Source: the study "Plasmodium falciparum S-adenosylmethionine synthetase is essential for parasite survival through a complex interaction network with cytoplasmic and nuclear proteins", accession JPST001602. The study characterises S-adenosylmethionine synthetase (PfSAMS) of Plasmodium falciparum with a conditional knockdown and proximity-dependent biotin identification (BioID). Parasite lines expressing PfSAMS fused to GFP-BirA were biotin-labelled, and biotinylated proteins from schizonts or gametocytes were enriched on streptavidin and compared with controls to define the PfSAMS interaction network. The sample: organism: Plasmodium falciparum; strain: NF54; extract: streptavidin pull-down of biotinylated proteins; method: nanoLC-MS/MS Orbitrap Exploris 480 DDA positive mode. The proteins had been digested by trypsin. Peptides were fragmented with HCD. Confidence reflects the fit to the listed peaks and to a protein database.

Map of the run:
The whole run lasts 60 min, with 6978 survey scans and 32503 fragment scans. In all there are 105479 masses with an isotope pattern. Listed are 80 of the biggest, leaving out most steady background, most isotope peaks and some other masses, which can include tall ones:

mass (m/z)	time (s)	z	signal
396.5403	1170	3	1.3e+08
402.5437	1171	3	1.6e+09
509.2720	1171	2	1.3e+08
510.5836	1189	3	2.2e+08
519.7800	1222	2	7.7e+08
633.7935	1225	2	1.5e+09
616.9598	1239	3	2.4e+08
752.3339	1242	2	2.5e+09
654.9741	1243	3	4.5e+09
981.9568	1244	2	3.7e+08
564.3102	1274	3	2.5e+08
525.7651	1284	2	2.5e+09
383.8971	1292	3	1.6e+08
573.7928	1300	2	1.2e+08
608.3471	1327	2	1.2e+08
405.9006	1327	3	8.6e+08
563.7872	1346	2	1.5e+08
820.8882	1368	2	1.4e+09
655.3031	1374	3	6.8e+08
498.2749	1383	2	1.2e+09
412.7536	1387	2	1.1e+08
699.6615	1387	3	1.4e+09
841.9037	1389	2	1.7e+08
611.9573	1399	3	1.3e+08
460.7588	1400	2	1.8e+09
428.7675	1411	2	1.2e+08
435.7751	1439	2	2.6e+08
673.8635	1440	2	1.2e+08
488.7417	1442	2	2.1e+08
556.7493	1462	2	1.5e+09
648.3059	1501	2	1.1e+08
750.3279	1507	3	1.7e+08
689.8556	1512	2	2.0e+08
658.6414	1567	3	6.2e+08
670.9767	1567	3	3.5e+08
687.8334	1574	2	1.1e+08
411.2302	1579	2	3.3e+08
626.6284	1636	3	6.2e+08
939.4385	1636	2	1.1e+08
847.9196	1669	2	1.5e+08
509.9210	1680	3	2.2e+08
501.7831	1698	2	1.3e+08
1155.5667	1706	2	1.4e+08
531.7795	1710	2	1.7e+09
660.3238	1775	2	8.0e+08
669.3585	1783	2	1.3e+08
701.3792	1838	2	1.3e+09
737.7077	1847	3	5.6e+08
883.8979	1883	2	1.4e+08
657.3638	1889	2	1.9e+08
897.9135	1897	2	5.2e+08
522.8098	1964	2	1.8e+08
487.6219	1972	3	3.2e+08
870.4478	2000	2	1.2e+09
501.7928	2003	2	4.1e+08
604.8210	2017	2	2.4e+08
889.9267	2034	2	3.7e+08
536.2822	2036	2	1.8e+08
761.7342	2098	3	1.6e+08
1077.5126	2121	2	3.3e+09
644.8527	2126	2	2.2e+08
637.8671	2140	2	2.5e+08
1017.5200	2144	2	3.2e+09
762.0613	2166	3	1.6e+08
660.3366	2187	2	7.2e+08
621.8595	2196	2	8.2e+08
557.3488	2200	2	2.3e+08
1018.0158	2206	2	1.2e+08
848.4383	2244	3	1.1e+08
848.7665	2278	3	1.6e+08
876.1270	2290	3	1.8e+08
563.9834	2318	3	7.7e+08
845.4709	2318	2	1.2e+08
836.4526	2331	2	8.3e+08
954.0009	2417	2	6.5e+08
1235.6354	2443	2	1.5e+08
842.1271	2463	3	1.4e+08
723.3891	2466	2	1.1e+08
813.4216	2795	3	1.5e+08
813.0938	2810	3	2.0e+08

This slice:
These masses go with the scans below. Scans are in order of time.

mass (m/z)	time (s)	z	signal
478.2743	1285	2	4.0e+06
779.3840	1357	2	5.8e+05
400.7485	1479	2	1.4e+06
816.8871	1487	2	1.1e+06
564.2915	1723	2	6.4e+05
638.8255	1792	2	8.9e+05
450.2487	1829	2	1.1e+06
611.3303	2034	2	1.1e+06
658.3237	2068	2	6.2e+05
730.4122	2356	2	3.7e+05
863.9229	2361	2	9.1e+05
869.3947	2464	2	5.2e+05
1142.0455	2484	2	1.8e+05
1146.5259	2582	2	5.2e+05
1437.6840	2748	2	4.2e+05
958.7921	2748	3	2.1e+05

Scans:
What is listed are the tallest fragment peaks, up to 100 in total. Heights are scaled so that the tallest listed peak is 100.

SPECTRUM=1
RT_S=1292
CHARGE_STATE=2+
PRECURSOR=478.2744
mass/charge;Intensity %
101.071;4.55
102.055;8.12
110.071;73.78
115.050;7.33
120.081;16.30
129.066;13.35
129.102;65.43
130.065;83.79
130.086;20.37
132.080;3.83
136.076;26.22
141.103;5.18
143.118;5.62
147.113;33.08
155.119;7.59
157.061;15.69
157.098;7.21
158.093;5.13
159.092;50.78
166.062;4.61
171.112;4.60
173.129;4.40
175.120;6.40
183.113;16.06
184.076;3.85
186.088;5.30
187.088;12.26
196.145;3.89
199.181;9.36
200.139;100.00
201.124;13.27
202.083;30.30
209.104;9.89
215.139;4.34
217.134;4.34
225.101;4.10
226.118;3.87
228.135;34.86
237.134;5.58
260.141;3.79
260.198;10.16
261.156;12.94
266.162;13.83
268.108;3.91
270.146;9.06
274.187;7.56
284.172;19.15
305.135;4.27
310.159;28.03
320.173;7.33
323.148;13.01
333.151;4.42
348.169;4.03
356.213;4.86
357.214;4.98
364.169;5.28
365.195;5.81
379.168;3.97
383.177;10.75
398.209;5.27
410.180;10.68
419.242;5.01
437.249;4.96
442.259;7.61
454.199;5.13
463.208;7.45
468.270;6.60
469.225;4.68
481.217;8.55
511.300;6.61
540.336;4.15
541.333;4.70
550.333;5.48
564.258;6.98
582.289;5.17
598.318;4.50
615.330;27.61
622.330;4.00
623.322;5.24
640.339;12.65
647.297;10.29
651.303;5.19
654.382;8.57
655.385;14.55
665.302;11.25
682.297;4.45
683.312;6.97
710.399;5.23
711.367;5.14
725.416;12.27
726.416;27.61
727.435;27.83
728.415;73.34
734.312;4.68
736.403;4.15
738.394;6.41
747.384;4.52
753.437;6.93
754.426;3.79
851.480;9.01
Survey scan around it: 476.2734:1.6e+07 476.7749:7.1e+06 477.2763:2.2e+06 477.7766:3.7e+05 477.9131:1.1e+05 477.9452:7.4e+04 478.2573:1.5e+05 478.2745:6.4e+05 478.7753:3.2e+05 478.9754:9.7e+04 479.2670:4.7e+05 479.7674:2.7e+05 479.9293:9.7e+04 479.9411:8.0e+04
Marked peaks: no assignments
Proposed sequence: unassigned

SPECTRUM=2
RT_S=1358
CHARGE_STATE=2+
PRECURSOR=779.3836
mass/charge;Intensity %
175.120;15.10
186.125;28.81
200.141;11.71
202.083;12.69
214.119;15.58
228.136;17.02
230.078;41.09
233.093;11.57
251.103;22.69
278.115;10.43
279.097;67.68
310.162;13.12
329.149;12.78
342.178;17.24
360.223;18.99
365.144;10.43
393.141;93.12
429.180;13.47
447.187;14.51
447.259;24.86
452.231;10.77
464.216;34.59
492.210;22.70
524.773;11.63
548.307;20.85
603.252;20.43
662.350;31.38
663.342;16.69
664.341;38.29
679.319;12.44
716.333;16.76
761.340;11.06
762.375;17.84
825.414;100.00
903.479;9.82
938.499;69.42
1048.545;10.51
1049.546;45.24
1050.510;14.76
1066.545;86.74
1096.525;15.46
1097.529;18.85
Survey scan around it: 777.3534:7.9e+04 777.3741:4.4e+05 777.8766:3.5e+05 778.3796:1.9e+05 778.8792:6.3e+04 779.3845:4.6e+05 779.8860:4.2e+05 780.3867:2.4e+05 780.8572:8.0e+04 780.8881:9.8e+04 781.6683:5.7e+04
Marked peaks: 360.223 y3 | 447.259 y4 | 548.307 y5 | 662.350 y6 | 825.414 y7 | 938.499 y8 | 1066.545 y9 | 279.097 b2 | 393.141 b3 | 492.210 b4 | 1048.545 y9-H2O | 1049.546 y9-NH3 | 524.773 y9-H2O^2 | 603.252 b5-NH3 | 716.333 b6-NH3 | 251.103 a2 | 365.144 a3 | 464.216 a4 | 186.125 internal NV-CO | 200.141 internal VQ-CO | 202.083 internal SN | 214.119 internal NV | 228.136 internal VQ | 230.078 internal DN | 278.115 internal YN | 329.149 internal DNV | 342.178 internal NVQ
Proposed sequence: YDNVQIYNTSNVK
Est. probability: 99%
Next best: none found

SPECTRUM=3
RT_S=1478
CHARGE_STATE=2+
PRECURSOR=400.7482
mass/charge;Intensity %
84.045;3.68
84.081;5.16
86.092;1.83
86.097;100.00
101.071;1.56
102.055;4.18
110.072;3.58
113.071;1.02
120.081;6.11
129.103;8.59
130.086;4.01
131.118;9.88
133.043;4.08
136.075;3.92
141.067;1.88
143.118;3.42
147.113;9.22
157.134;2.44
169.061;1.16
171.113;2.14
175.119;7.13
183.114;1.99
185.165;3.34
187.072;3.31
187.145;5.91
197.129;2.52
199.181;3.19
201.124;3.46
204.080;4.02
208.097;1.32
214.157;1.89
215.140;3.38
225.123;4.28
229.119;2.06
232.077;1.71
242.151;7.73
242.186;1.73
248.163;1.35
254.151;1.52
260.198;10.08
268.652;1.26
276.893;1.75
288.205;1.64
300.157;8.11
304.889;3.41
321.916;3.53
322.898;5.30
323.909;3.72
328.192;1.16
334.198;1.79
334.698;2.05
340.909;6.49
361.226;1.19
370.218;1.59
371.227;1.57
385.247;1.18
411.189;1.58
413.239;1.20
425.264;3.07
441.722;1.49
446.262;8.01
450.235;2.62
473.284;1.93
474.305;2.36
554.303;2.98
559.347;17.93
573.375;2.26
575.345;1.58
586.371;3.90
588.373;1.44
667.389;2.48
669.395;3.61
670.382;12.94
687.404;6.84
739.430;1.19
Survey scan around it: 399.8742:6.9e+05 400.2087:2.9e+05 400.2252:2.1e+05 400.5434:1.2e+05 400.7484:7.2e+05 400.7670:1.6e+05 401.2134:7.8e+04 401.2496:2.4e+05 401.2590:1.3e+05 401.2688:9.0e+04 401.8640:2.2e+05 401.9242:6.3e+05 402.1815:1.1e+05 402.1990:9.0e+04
Marked peaks: 147.113 y1 | 260.198 y2 | 446.262 y4 | 559.347 y5 | 687.404 y6 | 242.151 b2 | 129.103 y1-H2O | 130.086 y1-NH3 | 242.186 y2-H2O | 371.227 y3-H2O | 669.395 y6-H2O | 670.382 y6-NH3 | 225.123 b2-NH3 | 214.157 a2 | 143.118 internal IG-CO | 169.061 internal GE-H2O | 171.113 internal IG | 187.072 internal GE | 300.157 internal IGE | 413.239 internal IGEL | 84.045 E-H2O immonium | 84.081 K-NH3 immonium | 86.097 L/I immonium | 101.071 Q immonium | 102.055 E immonium
Proposed sequence: IQIGELK
Est. probability: 85%
Next best: none found

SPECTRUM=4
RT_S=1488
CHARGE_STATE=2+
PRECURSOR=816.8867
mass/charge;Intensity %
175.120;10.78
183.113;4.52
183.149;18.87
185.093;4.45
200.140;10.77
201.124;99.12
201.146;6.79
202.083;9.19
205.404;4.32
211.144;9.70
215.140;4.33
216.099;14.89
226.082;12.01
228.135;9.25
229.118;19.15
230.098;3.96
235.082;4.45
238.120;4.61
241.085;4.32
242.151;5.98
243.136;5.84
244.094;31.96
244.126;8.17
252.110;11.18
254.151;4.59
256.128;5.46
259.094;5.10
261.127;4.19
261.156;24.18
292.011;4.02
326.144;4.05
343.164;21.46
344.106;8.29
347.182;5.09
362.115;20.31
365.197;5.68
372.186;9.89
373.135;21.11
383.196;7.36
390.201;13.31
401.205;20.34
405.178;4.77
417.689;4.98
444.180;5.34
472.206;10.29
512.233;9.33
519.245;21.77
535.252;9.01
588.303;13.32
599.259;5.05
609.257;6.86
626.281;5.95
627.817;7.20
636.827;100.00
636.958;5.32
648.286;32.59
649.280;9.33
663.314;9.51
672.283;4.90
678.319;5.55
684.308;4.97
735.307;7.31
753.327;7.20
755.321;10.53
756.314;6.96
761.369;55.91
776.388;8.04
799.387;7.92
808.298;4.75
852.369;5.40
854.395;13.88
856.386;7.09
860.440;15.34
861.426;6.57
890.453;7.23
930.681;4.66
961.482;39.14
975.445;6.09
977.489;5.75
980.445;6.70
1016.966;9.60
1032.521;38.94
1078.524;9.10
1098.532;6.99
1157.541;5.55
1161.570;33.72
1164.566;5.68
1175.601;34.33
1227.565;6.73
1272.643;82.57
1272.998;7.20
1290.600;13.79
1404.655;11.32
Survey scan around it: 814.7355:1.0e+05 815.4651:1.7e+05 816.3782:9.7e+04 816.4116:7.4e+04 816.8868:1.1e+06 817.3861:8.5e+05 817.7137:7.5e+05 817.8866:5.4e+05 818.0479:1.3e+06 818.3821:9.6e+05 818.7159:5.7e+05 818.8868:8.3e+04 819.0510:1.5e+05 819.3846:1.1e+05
Marked peaks: 261.156 y2 | 390.201 y3 | 519.245 y4 | 648.286 y5 | 761.369 y6 | 860.440 y7 | 961.482 y8 | 1032.521 y9 | 1161.570 y10 | 1290.600 y11 | 1404.655 y12 | 229.118 b2 | 343.164 b3 | 472.206 b4 | 672.283 b6 | 244.126 y2-NH3 | 372.186 y3-H2O | 755.321 b7-H2O | 756.314 b7-NH3 | 854.395 b8-H2O | 201.124 a2 | 373.135 internal NEE | 401.205 internal EATV
Proposed sequence: DINEEATVIEEENK
Est. probability: 99%
Next best: none found

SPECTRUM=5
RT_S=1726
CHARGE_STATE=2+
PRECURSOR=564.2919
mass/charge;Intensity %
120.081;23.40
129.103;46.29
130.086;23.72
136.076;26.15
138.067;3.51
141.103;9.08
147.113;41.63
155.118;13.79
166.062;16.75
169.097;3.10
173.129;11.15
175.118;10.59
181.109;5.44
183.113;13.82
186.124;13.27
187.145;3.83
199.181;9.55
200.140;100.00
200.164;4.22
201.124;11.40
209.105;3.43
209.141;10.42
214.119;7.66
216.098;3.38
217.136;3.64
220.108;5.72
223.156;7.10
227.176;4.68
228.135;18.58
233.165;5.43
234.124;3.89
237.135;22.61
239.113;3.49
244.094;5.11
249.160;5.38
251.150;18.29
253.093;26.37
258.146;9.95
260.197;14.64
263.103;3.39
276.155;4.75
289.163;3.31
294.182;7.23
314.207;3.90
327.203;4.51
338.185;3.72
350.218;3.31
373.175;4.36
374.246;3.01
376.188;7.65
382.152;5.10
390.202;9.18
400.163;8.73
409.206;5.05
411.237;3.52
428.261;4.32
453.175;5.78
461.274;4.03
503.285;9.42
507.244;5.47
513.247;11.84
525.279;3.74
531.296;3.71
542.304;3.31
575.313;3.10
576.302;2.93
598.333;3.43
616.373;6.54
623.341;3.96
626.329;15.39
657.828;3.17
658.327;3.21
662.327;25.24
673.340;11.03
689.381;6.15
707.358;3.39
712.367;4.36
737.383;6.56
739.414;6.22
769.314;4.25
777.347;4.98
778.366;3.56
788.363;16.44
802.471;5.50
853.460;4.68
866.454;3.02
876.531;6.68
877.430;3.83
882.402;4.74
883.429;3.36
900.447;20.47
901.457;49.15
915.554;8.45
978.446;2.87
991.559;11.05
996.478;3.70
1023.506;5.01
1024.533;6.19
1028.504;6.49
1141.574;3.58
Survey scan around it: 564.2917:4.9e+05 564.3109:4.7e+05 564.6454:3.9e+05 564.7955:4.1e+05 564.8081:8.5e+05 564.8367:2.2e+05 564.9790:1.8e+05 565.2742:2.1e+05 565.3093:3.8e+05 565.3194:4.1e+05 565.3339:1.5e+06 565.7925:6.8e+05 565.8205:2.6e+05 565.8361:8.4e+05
Marked peaks: 147.113 y1 | 294.182 y2 | 409.206 y3 | 623.341 y5 | 737.383 y6 | 900.447 y7 | 228.135 b2 | 129.103 y1-H2O | 130.086 y1-NH3 | 883.429 y7-NH3 | 200.140 a2 | 376.188 internal IDF | 120.081 F immonium | 136.076 Y immonium
Proposed sequence: NIYNTIDFK
Est. probability: 99%
Next best: none found
Likely also present: HDFLLLNEK, 2+, precursor 564.81. Ions: 253.093 b2 | 276.155 y2 | 390.202 y3 | 400.163 b3 | 503.285 y4 | 513.247 b4 | 626.329 b5 | 739.414 b6 | 853.460 b7

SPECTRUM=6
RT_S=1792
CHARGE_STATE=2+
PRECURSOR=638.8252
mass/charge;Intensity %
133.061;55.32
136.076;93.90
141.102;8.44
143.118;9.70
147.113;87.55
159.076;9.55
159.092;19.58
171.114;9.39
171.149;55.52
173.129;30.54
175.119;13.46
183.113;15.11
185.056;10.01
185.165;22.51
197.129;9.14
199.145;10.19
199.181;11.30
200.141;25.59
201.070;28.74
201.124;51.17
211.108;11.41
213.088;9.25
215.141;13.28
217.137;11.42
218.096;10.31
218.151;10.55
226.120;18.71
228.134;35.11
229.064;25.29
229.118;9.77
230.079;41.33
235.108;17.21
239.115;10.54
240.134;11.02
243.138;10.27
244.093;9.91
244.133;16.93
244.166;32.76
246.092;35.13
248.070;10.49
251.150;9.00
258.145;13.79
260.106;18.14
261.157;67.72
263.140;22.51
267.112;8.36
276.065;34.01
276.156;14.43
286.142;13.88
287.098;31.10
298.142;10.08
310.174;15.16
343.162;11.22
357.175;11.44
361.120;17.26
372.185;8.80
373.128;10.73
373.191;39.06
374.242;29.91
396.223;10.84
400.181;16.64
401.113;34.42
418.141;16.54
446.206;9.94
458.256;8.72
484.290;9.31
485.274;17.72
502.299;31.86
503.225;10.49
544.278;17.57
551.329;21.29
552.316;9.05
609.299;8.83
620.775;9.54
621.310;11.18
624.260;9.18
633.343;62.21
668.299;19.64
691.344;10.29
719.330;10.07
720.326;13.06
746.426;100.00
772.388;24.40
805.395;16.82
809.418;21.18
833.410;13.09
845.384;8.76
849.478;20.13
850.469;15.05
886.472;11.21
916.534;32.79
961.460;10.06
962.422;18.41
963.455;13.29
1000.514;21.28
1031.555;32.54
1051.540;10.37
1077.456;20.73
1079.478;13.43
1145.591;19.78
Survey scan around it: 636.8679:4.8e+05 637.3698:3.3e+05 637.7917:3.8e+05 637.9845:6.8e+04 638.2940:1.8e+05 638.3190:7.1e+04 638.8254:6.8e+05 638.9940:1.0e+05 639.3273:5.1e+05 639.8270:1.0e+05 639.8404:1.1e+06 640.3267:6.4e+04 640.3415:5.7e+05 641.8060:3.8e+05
Marked peaks: 147.113 y1 | 261.157 y2 | 374.242 y3 | 502.299 y4 | 633.343 y5 | 746.426 y6 | 916.534 y8 | 1031.555 y9 | 1145.591 y10 | 246.092 b2 | 361.120 b3 | 418.141 b4 | 244.133 y2-NH3 | 484.290 y4-H2O | 485.274 y4-NH3 | 229.064 b2-NH3 | 401.113 b4-NH3 | 218.096 a2 | 286.142 internal DGI | 287.098 internal NDG | 373.191 internal LMQ
Proposed sequence: MNDGILMQINK
Est. probability: 99%
Next best: none found

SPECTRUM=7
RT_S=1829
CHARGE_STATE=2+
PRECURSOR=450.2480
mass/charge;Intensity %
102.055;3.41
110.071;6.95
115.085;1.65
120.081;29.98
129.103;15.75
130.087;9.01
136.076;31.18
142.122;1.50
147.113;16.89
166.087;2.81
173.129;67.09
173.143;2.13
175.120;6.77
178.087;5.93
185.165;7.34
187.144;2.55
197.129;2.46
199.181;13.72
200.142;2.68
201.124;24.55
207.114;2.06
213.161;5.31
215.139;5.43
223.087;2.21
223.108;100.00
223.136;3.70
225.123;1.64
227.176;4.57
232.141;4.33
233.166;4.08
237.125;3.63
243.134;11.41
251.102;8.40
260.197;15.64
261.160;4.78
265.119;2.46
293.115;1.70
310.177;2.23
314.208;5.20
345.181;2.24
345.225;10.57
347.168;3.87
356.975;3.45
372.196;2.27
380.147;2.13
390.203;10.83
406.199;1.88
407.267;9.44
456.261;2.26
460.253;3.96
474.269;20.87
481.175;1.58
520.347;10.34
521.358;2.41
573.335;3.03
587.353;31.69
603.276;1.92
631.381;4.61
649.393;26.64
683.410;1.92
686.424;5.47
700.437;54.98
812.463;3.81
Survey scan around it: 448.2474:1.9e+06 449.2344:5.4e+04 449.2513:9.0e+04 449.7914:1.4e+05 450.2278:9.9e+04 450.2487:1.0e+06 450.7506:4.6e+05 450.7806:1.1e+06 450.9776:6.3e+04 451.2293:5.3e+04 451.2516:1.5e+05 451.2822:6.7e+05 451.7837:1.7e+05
Marked peaks: 147.113 y1 | 260.197 y2 | 407.267 y3 | 520.347 y4 | 649.393 y5 | 812.463 y6 | 251.102 b2 | 380.147 b3 | 129.103 y1-H2O | 130.087 y1-NH3 | 631.381 y5-H2O | 223.108 a2 | 215.139 internal EL-CO | 225.123 internal EL-H2O | 233.166 internal LF-CO | 243.134 internal EL | 261.160 internal LF | 265.119 internal YE-CO | 293.115 internal YE | 390.203 internal ELF | 406.199 internal YEL | 102.055 E immonium | 120.081 F immonium | 136.076 Y immonium
Proposed sequence: SYELFLK
Est. probability: 99%
Next best: none found

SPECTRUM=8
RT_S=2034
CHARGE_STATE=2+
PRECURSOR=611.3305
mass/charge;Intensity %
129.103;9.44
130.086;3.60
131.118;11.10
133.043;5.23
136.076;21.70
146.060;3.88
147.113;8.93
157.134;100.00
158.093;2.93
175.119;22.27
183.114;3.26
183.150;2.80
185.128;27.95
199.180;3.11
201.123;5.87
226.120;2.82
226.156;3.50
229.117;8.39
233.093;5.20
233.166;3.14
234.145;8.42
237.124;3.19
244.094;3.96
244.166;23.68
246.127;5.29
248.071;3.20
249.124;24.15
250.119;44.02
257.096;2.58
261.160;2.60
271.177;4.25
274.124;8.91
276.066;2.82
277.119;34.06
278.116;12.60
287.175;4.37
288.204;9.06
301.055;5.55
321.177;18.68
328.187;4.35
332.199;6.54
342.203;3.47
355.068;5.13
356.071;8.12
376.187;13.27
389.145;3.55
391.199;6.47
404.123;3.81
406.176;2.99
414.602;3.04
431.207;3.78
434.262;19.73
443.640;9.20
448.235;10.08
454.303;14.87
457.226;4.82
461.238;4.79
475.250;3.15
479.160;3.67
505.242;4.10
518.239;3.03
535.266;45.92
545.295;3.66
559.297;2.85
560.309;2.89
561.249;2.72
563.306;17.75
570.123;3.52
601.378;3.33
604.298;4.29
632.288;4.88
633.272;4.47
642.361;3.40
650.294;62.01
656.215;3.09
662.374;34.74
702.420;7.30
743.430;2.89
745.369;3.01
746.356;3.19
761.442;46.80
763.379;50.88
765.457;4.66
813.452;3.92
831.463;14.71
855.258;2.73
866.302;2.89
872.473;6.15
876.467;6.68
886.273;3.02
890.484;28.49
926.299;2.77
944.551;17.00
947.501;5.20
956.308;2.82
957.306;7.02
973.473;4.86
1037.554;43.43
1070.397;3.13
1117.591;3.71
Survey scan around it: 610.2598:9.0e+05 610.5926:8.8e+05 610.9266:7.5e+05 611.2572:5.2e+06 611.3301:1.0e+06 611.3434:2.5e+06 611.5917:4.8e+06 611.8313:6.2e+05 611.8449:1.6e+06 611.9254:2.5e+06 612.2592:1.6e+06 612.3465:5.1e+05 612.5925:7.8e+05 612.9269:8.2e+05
Marked peaks: 147.113 y1 | 244.166 y2 | 454.303 y4 | 601.378 y5 | 702.420 y6 | 831.463 y7 | 944.551 y8 | 278.116 b2 | 391.199 b3 | 129.103 y1-H2O | 130.086 y1-NH3 | 226.156 y2-H2O | 813.452 y7-H2O | 250.119 a2 | 136.076 Y immonium
Proposed sequence: NYLETFPLPK
Est. probability: 99%
Next best: none found

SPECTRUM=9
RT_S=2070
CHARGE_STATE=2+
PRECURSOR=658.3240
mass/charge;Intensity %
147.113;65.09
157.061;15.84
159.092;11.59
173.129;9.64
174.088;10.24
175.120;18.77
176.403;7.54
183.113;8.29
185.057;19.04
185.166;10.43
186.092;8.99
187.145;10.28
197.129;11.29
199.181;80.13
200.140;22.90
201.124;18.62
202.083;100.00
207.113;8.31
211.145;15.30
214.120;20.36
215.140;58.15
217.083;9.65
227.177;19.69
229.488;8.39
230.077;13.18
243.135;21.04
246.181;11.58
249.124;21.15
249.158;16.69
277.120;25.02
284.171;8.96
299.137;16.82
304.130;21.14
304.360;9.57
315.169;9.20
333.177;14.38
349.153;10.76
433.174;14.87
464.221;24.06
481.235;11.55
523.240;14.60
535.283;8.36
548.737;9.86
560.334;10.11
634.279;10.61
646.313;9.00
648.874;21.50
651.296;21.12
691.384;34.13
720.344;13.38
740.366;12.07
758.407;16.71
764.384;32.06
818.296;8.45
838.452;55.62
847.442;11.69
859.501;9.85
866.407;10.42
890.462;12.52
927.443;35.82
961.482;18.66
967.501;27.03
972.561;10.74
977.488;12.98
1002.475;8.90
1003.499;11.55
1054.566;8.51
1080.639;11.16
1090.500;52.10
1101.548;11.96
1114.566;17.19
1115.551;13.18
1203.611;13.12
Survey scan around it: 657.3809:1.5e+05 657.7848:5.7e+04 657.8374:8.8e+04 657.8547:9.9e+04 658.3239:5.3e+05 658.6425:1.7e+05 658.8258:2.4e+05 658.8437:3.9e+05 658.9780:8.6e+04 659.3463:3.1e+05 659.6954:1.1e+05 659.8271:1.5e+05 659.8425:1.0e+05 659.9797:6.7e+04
Marked peaks: 147.113 y1 | 246.181 y2 | 691.384 y6 | 838.452 y7 | 967.501 y8 | 1114.566 y9 | 202.083 b2 | 349.153 b3 | 185.057 b2-NH3 | 174.088 a2 | 315.169 internal NSL
Proposed sequence: SNFEFMNSLVK
Est. probability: 99%
Next best: none found

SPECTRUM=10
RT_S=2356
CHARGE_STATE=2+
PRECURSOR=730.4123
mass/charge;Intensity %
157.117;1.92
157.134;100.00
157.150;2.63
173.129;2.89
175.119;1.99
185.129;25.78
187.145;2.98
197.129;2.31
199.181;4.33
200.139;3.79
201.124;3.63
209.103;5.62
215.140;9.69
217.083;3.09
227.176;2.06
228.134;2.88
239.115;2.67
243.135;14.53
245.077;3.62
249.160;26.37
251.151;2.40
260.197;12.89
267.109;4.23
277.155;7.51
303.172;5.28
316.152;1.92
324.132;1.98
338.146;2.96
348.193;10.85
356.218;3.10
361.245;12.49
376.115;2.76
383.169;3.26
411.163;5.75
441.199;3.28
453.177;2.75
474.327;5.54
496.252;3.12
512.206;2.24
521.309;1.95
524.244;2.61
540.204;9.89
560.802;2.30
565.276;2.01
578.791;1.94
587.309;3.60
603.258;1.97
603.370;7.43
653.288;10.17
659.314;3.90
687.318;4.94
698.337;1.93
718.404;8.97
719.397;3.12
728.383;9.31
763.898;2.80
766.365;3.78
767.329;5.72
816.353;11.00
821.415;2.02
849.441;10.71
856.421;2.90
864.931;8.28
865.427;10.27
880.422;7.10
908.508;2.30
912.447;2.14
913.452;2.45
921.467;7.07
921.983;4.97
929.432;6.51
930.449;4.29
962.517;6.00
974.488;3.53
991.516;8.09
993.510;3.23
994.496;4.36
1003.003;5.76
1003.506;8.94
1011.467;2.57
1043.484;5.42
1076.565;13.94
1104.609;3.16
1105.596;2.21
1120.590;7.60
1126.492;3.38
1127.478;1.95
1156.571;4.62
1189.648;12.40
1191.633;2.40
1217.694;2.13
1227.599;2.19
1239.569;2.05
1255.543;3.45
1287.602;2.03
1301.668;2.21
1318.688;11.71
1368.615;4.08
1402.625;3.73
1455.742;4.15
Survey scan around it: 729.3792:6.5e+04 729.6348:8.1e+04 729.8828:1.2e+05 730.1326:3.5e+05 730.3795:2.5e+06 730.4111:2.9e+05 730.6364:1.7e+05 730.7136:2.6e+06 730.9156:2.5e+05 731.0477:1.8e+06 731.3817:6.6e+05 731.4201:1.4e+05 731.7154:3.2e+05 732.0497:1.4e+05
Marked peaks: 260.197 y2 | 521.309 y4 | 991.516 y8 | 1104.609 y9 | 1217.694 y10 | 243.135 b2 | 356.218 b3 | 974.488 y8-NH3 | 215.140 a2
Proposed sequence: LELINNELNFLK
Est. probability: 90%
Next best: none found
Likely also present: AIYLSDAHEINLMDELTLK, 3+, precursor 730.38. Ions: 185.129 b2 | 348.193 b3 | 361.245 y3 | 474.327 y4 | 603.370 y5 | 718.404 y6 | 849.441 y7 | 1076.565 y9 | 1189.648 y10 | 1227.599 b11 | 1318.688 y11

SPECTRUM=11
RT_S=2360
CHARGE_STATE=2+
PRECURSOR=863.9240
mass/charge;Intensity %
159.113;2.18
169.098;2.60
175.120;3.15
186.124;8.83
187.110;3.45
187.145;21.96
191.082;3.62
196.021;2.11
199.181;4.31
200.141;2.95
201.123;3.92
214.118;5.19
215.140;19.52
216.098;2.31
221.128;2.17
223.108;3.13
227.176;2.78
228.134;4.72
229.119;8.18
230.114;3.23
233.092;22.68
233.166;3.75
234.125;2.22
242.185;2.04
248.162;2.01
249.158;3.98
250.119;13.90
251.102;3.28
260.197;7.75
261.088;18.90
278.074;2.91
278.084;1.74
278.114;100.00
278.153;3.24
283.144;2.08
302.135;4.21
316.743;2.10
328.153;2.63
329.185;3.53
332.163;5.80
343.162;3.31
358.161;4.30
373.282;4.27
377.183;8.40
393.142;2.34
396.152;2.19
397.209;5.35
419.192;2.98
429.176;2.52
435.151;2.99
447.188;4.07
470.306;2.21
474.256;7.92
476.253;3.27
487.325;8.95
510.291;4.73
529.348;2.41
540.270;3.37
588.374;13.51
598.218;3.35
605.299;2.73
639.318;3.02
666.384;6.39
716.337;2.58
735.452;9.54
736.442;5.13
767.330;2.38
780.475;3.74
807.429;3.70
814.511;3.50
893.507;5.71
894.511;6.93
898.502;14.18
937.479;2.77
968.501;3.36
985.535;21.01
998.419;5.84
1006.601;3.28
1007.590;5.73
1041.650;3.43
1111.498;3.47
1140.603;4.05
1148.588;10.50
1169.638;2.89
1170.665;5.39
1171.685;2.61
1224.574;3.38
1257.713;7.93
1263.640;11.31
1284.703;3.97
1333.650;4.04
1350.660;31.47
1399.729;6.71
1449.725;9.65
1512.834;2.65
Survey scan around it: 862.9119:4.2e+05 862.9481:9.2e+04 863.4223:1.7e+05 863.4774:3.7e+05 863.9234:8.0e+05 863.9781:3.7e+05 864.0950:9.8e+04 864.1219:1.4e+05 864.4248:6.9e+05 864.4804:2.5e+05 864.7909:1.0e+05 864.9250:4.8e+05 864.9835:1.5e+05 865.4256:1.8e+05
Marked peaks: 260.197 y2 | 373.282 y3 | 487.325 y4 | 588.374 y5 | 898.502 y7 | 985.535 y8 | 1148.588 y9 | 1263.640 y10 | 1350.660 y11 | 1449.725 y12 | 278.114 b2 | 377.183 b3 | 242.185 y2-H2O | 968.501 y8-NH3 | 1333.650 y11-NH3 | 261.088 b2-NH3 | 447.188 b4-NH3 | 250.119 a2 | 159.113 internal VS-CO | 169.098 internal VS-H2O | 186.124 internal NV-CO | 187.110 internal VS | 199.181 internal LL-CO | 200.141 internal NL-CO | 214.118 internal NV | 216.098 internal TN | 223.108 internal YS-CO | 227.176 internal LL | 228.134 internal NL | 233.092 internal YS-H2O | 251.102 internal YS | 302.135 internal VSD | 329.185 internal TNL | 476.253 internal FTNL
Proposed sequence: YNVSDYSYFTNLLK
Est. probability: 99%
Next best: none found
Likely also present: LDEISENLATIIIQR, 2+, precursor 864.48. Ions: 175.120 y1 | 229.119 b2 | 358.161 b3 | 529.348 y4 | 814.511 y7 | 1041.650 y9 | 1257.713 y11

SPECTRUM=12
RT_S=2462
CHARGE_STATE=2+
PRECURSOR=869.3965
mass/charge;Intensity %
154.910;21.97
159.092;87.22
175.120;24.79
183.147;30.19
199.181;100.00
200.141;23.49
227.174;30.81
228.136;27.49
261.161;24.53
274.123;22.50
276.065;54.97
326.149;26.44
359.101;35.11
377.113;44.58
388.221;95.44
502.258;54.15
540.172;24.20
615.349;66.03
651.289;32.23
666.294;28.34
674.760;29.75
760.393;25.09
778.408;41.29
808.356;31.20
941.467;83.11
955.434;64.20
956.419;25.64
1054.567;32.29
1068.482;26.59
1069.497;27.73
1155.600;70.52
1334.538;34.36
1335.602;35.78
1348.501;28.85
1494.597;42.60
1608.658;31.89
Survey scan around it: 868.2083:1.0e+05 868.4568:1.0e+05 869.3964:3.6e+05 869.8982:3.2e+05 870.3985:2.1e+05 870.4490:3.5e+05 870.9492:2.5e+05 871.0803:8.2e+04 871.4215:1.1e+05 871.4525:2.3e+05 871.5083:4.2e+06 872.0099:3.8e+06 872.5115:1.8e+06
Marked peaks: no assignments
Proposed sequence: unidentified

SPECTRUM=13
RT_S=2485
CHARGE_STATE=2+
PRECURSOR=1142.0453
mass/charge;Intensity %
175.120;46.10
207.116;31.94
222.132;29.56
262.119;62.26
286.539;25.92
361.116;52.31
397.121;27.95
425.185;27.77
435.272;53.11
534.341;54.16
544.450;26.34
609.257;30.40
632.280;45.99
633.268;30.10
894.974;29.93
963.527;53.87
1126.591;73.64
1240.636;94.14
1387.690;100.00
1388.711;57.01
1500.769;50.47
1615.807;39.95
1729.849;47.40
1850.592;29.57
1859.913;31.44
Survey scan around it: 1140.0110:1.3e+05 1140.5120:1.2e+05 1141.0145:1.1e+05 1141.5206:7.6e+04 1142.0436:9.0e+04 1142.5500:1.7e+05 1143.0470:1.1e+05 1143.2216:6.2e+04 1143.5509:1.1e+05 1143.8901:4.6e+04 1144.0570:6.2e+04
Marked peaks: 175.120 y1 | 435.272 y3 | 534.341 y4 | 963.527 y8 | 1126.591 y9 | 1240.636 y10 | 1387.690 y11 | 1615.807 y13 | 1729.849 y14 | 262.119 b2 | 425.185 b3
Proposed sequence: FNYENDLFNYSENVVFIR
Est. probability: 99%
Next best: none found

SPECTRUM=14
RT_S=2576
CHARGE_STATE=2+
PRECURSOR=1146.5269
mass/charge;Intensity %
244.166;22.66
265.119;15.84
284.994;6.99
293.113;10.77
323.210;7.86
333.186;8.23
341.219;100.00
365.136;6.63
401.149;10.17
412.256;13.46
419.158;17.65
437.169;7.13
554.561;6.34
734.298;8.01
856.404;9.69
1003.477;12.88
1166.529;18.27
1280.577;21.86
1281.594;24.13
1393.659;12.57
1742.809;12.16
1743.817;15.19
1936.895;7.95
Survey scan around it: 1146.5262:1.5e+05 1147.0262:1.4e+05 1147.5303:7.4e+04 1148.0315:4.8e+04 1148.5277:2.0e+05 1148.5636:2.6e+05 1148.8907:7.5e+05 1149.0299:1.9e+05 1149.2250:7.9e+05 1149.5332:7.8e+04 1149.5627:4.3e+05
Marked peaks: 244.166 y2 | 341.219 y3 | 412.256 y4 | 856.404 y8 | 1003.477 y9 | 1166.529 y10 | 1280.577 y11 | 1393.659 y12 | 1742.809 y15 | 293.113 b2 | 437.169 b4 | 323.210 y3-H2O | 419.158 b4-H2O | 734.298 b7-H2O | 265.119 a2 | 1743.817 y15 13C
Proposed sequence: EYSGLSDFLNYFEEGEAPPK
Est. probability: 99%
Next best: none found

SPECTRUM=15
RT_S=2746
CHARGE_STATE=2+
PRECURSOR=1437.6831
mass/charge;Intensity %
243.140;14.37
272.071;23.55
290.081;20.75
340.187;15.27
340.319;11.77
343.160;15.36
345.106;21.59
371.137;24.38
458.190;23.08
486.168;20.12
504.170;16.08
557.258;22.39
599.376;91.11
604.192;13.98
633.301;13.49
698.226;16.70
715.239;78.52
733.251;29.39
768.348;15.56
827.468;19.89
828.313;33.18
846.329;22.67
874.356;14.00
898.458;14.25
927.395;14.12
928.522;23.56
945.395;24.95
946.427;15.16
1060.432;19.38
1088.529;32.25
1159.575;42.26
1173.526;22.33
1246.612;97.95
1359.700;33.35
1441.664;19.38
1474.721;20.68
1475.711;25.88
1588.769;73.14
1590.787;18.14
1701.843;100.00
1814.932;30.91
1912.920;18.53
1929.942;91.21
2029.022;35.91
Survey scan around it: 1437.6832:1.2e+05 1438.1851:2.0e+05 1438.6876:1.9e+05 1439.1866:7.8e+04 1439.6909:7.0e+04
Marked peaks: 599.376 y5 | 827.468 y7 | 928.522 y8 | 1088.529 y9 | 1159.575 y10 | 1246.612 y11 | 1359.700 y12 | 1474.721 y13 | 1588.769 y14 | 1701.843 y15 | 1814.932 y16 | 1929.942 y17 | 2029.022 y18 | 290.081 b2 | 504.170 b4 | 733.251 b6 | 846.329 b7 | 945.395 b8 | 1060.432 b9 | 1173.526 b10 | 1912.920 y17-NH3 | 272.071 b2-H2O | 371.137 b3-H2O | 486.168 b4-H2O | 715.239 b6-H2O | 828.313 b7-H2O | 927.395 b8-H2O | 340.187 internal PEI | 343.160 internal NDL | 345.106 internal DND | 458.190 internal DNDL
Proposed sequence: EC[+57.0215]VDNDLVDILNDISAC[+57.0215]TNNPEIIK
Est. probability: 99%
Next best: none found

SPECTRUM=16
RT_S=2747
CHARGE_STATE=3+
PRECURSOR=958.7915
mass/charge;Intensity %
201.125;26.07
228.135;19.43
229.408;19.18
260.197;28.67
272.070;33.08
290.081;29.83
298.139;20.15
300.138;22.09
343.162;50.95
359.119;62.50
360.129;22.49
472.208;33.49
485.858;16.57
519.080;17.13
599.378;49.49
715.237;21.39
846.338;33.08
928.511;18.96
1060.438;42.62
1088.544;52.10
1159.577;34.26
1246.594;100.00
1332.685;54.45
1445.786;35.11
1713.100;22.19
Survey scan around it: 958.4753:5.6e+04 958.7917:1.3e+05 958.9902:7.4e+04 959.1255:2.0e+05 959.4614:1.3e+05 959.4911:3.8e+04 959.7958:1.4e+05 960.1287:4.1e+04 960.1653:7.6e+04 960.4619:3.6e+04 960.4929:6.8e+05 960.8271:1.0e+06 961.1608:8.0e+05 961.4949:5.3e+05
The same neutral mass as scan 15, in a different charge state and at about the same time. Shared peaks include scan 15's b2, b7, y5, y8, y9 and y10.
Marked peaks: 260.197 y2 | 599.378 y5 | 928.511 y8 | 1088.544 y9 | 1159.577 y10 | 290.081 b2 | 846.338 b7 | 272.070 b2-H2O | 715.237 b6-H2O | 201.125 internal IS | 228.135 internal LN | 343.162 internal NDL
Proposed sequence: EC[+57.0215]VDNDLVDILNDISAC[+57.0215]TNNPEIIK
Est. probability: 90%
Next best: none found

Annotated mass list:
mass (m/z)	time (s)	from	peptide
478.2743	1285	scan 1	unlabelled
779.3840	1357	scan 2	YDNVQIYNTSNVK
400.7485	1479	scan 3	IQIGELK
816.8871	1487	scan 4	DINEEATVIEEENK
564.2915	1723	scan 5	NIYNTIDFK
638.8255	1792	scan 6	MNDGILMQINK
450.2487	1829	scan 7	SYELFLK
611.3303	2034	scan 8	NYLETFPLPK
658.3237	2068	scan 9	SNFEFMNSLVK
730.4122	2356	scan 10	LELINNELNFLK
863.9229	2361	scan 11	YNVSDYSYFTNLLK
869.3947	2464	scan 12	unlabelled
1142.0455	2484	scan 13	FNYENDLFNYSENVVFIR
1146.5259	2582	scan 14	EYSGLSDFLNYFEEGEAPPK
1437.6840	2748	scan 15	EC[+57.0215]VDNDLVDILNDISAC[+57.0215]TNNPEIIK
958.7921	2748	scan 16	EC[+57.0215]VDNDLVDILNDISAC[+57.0215]TNNPEIIK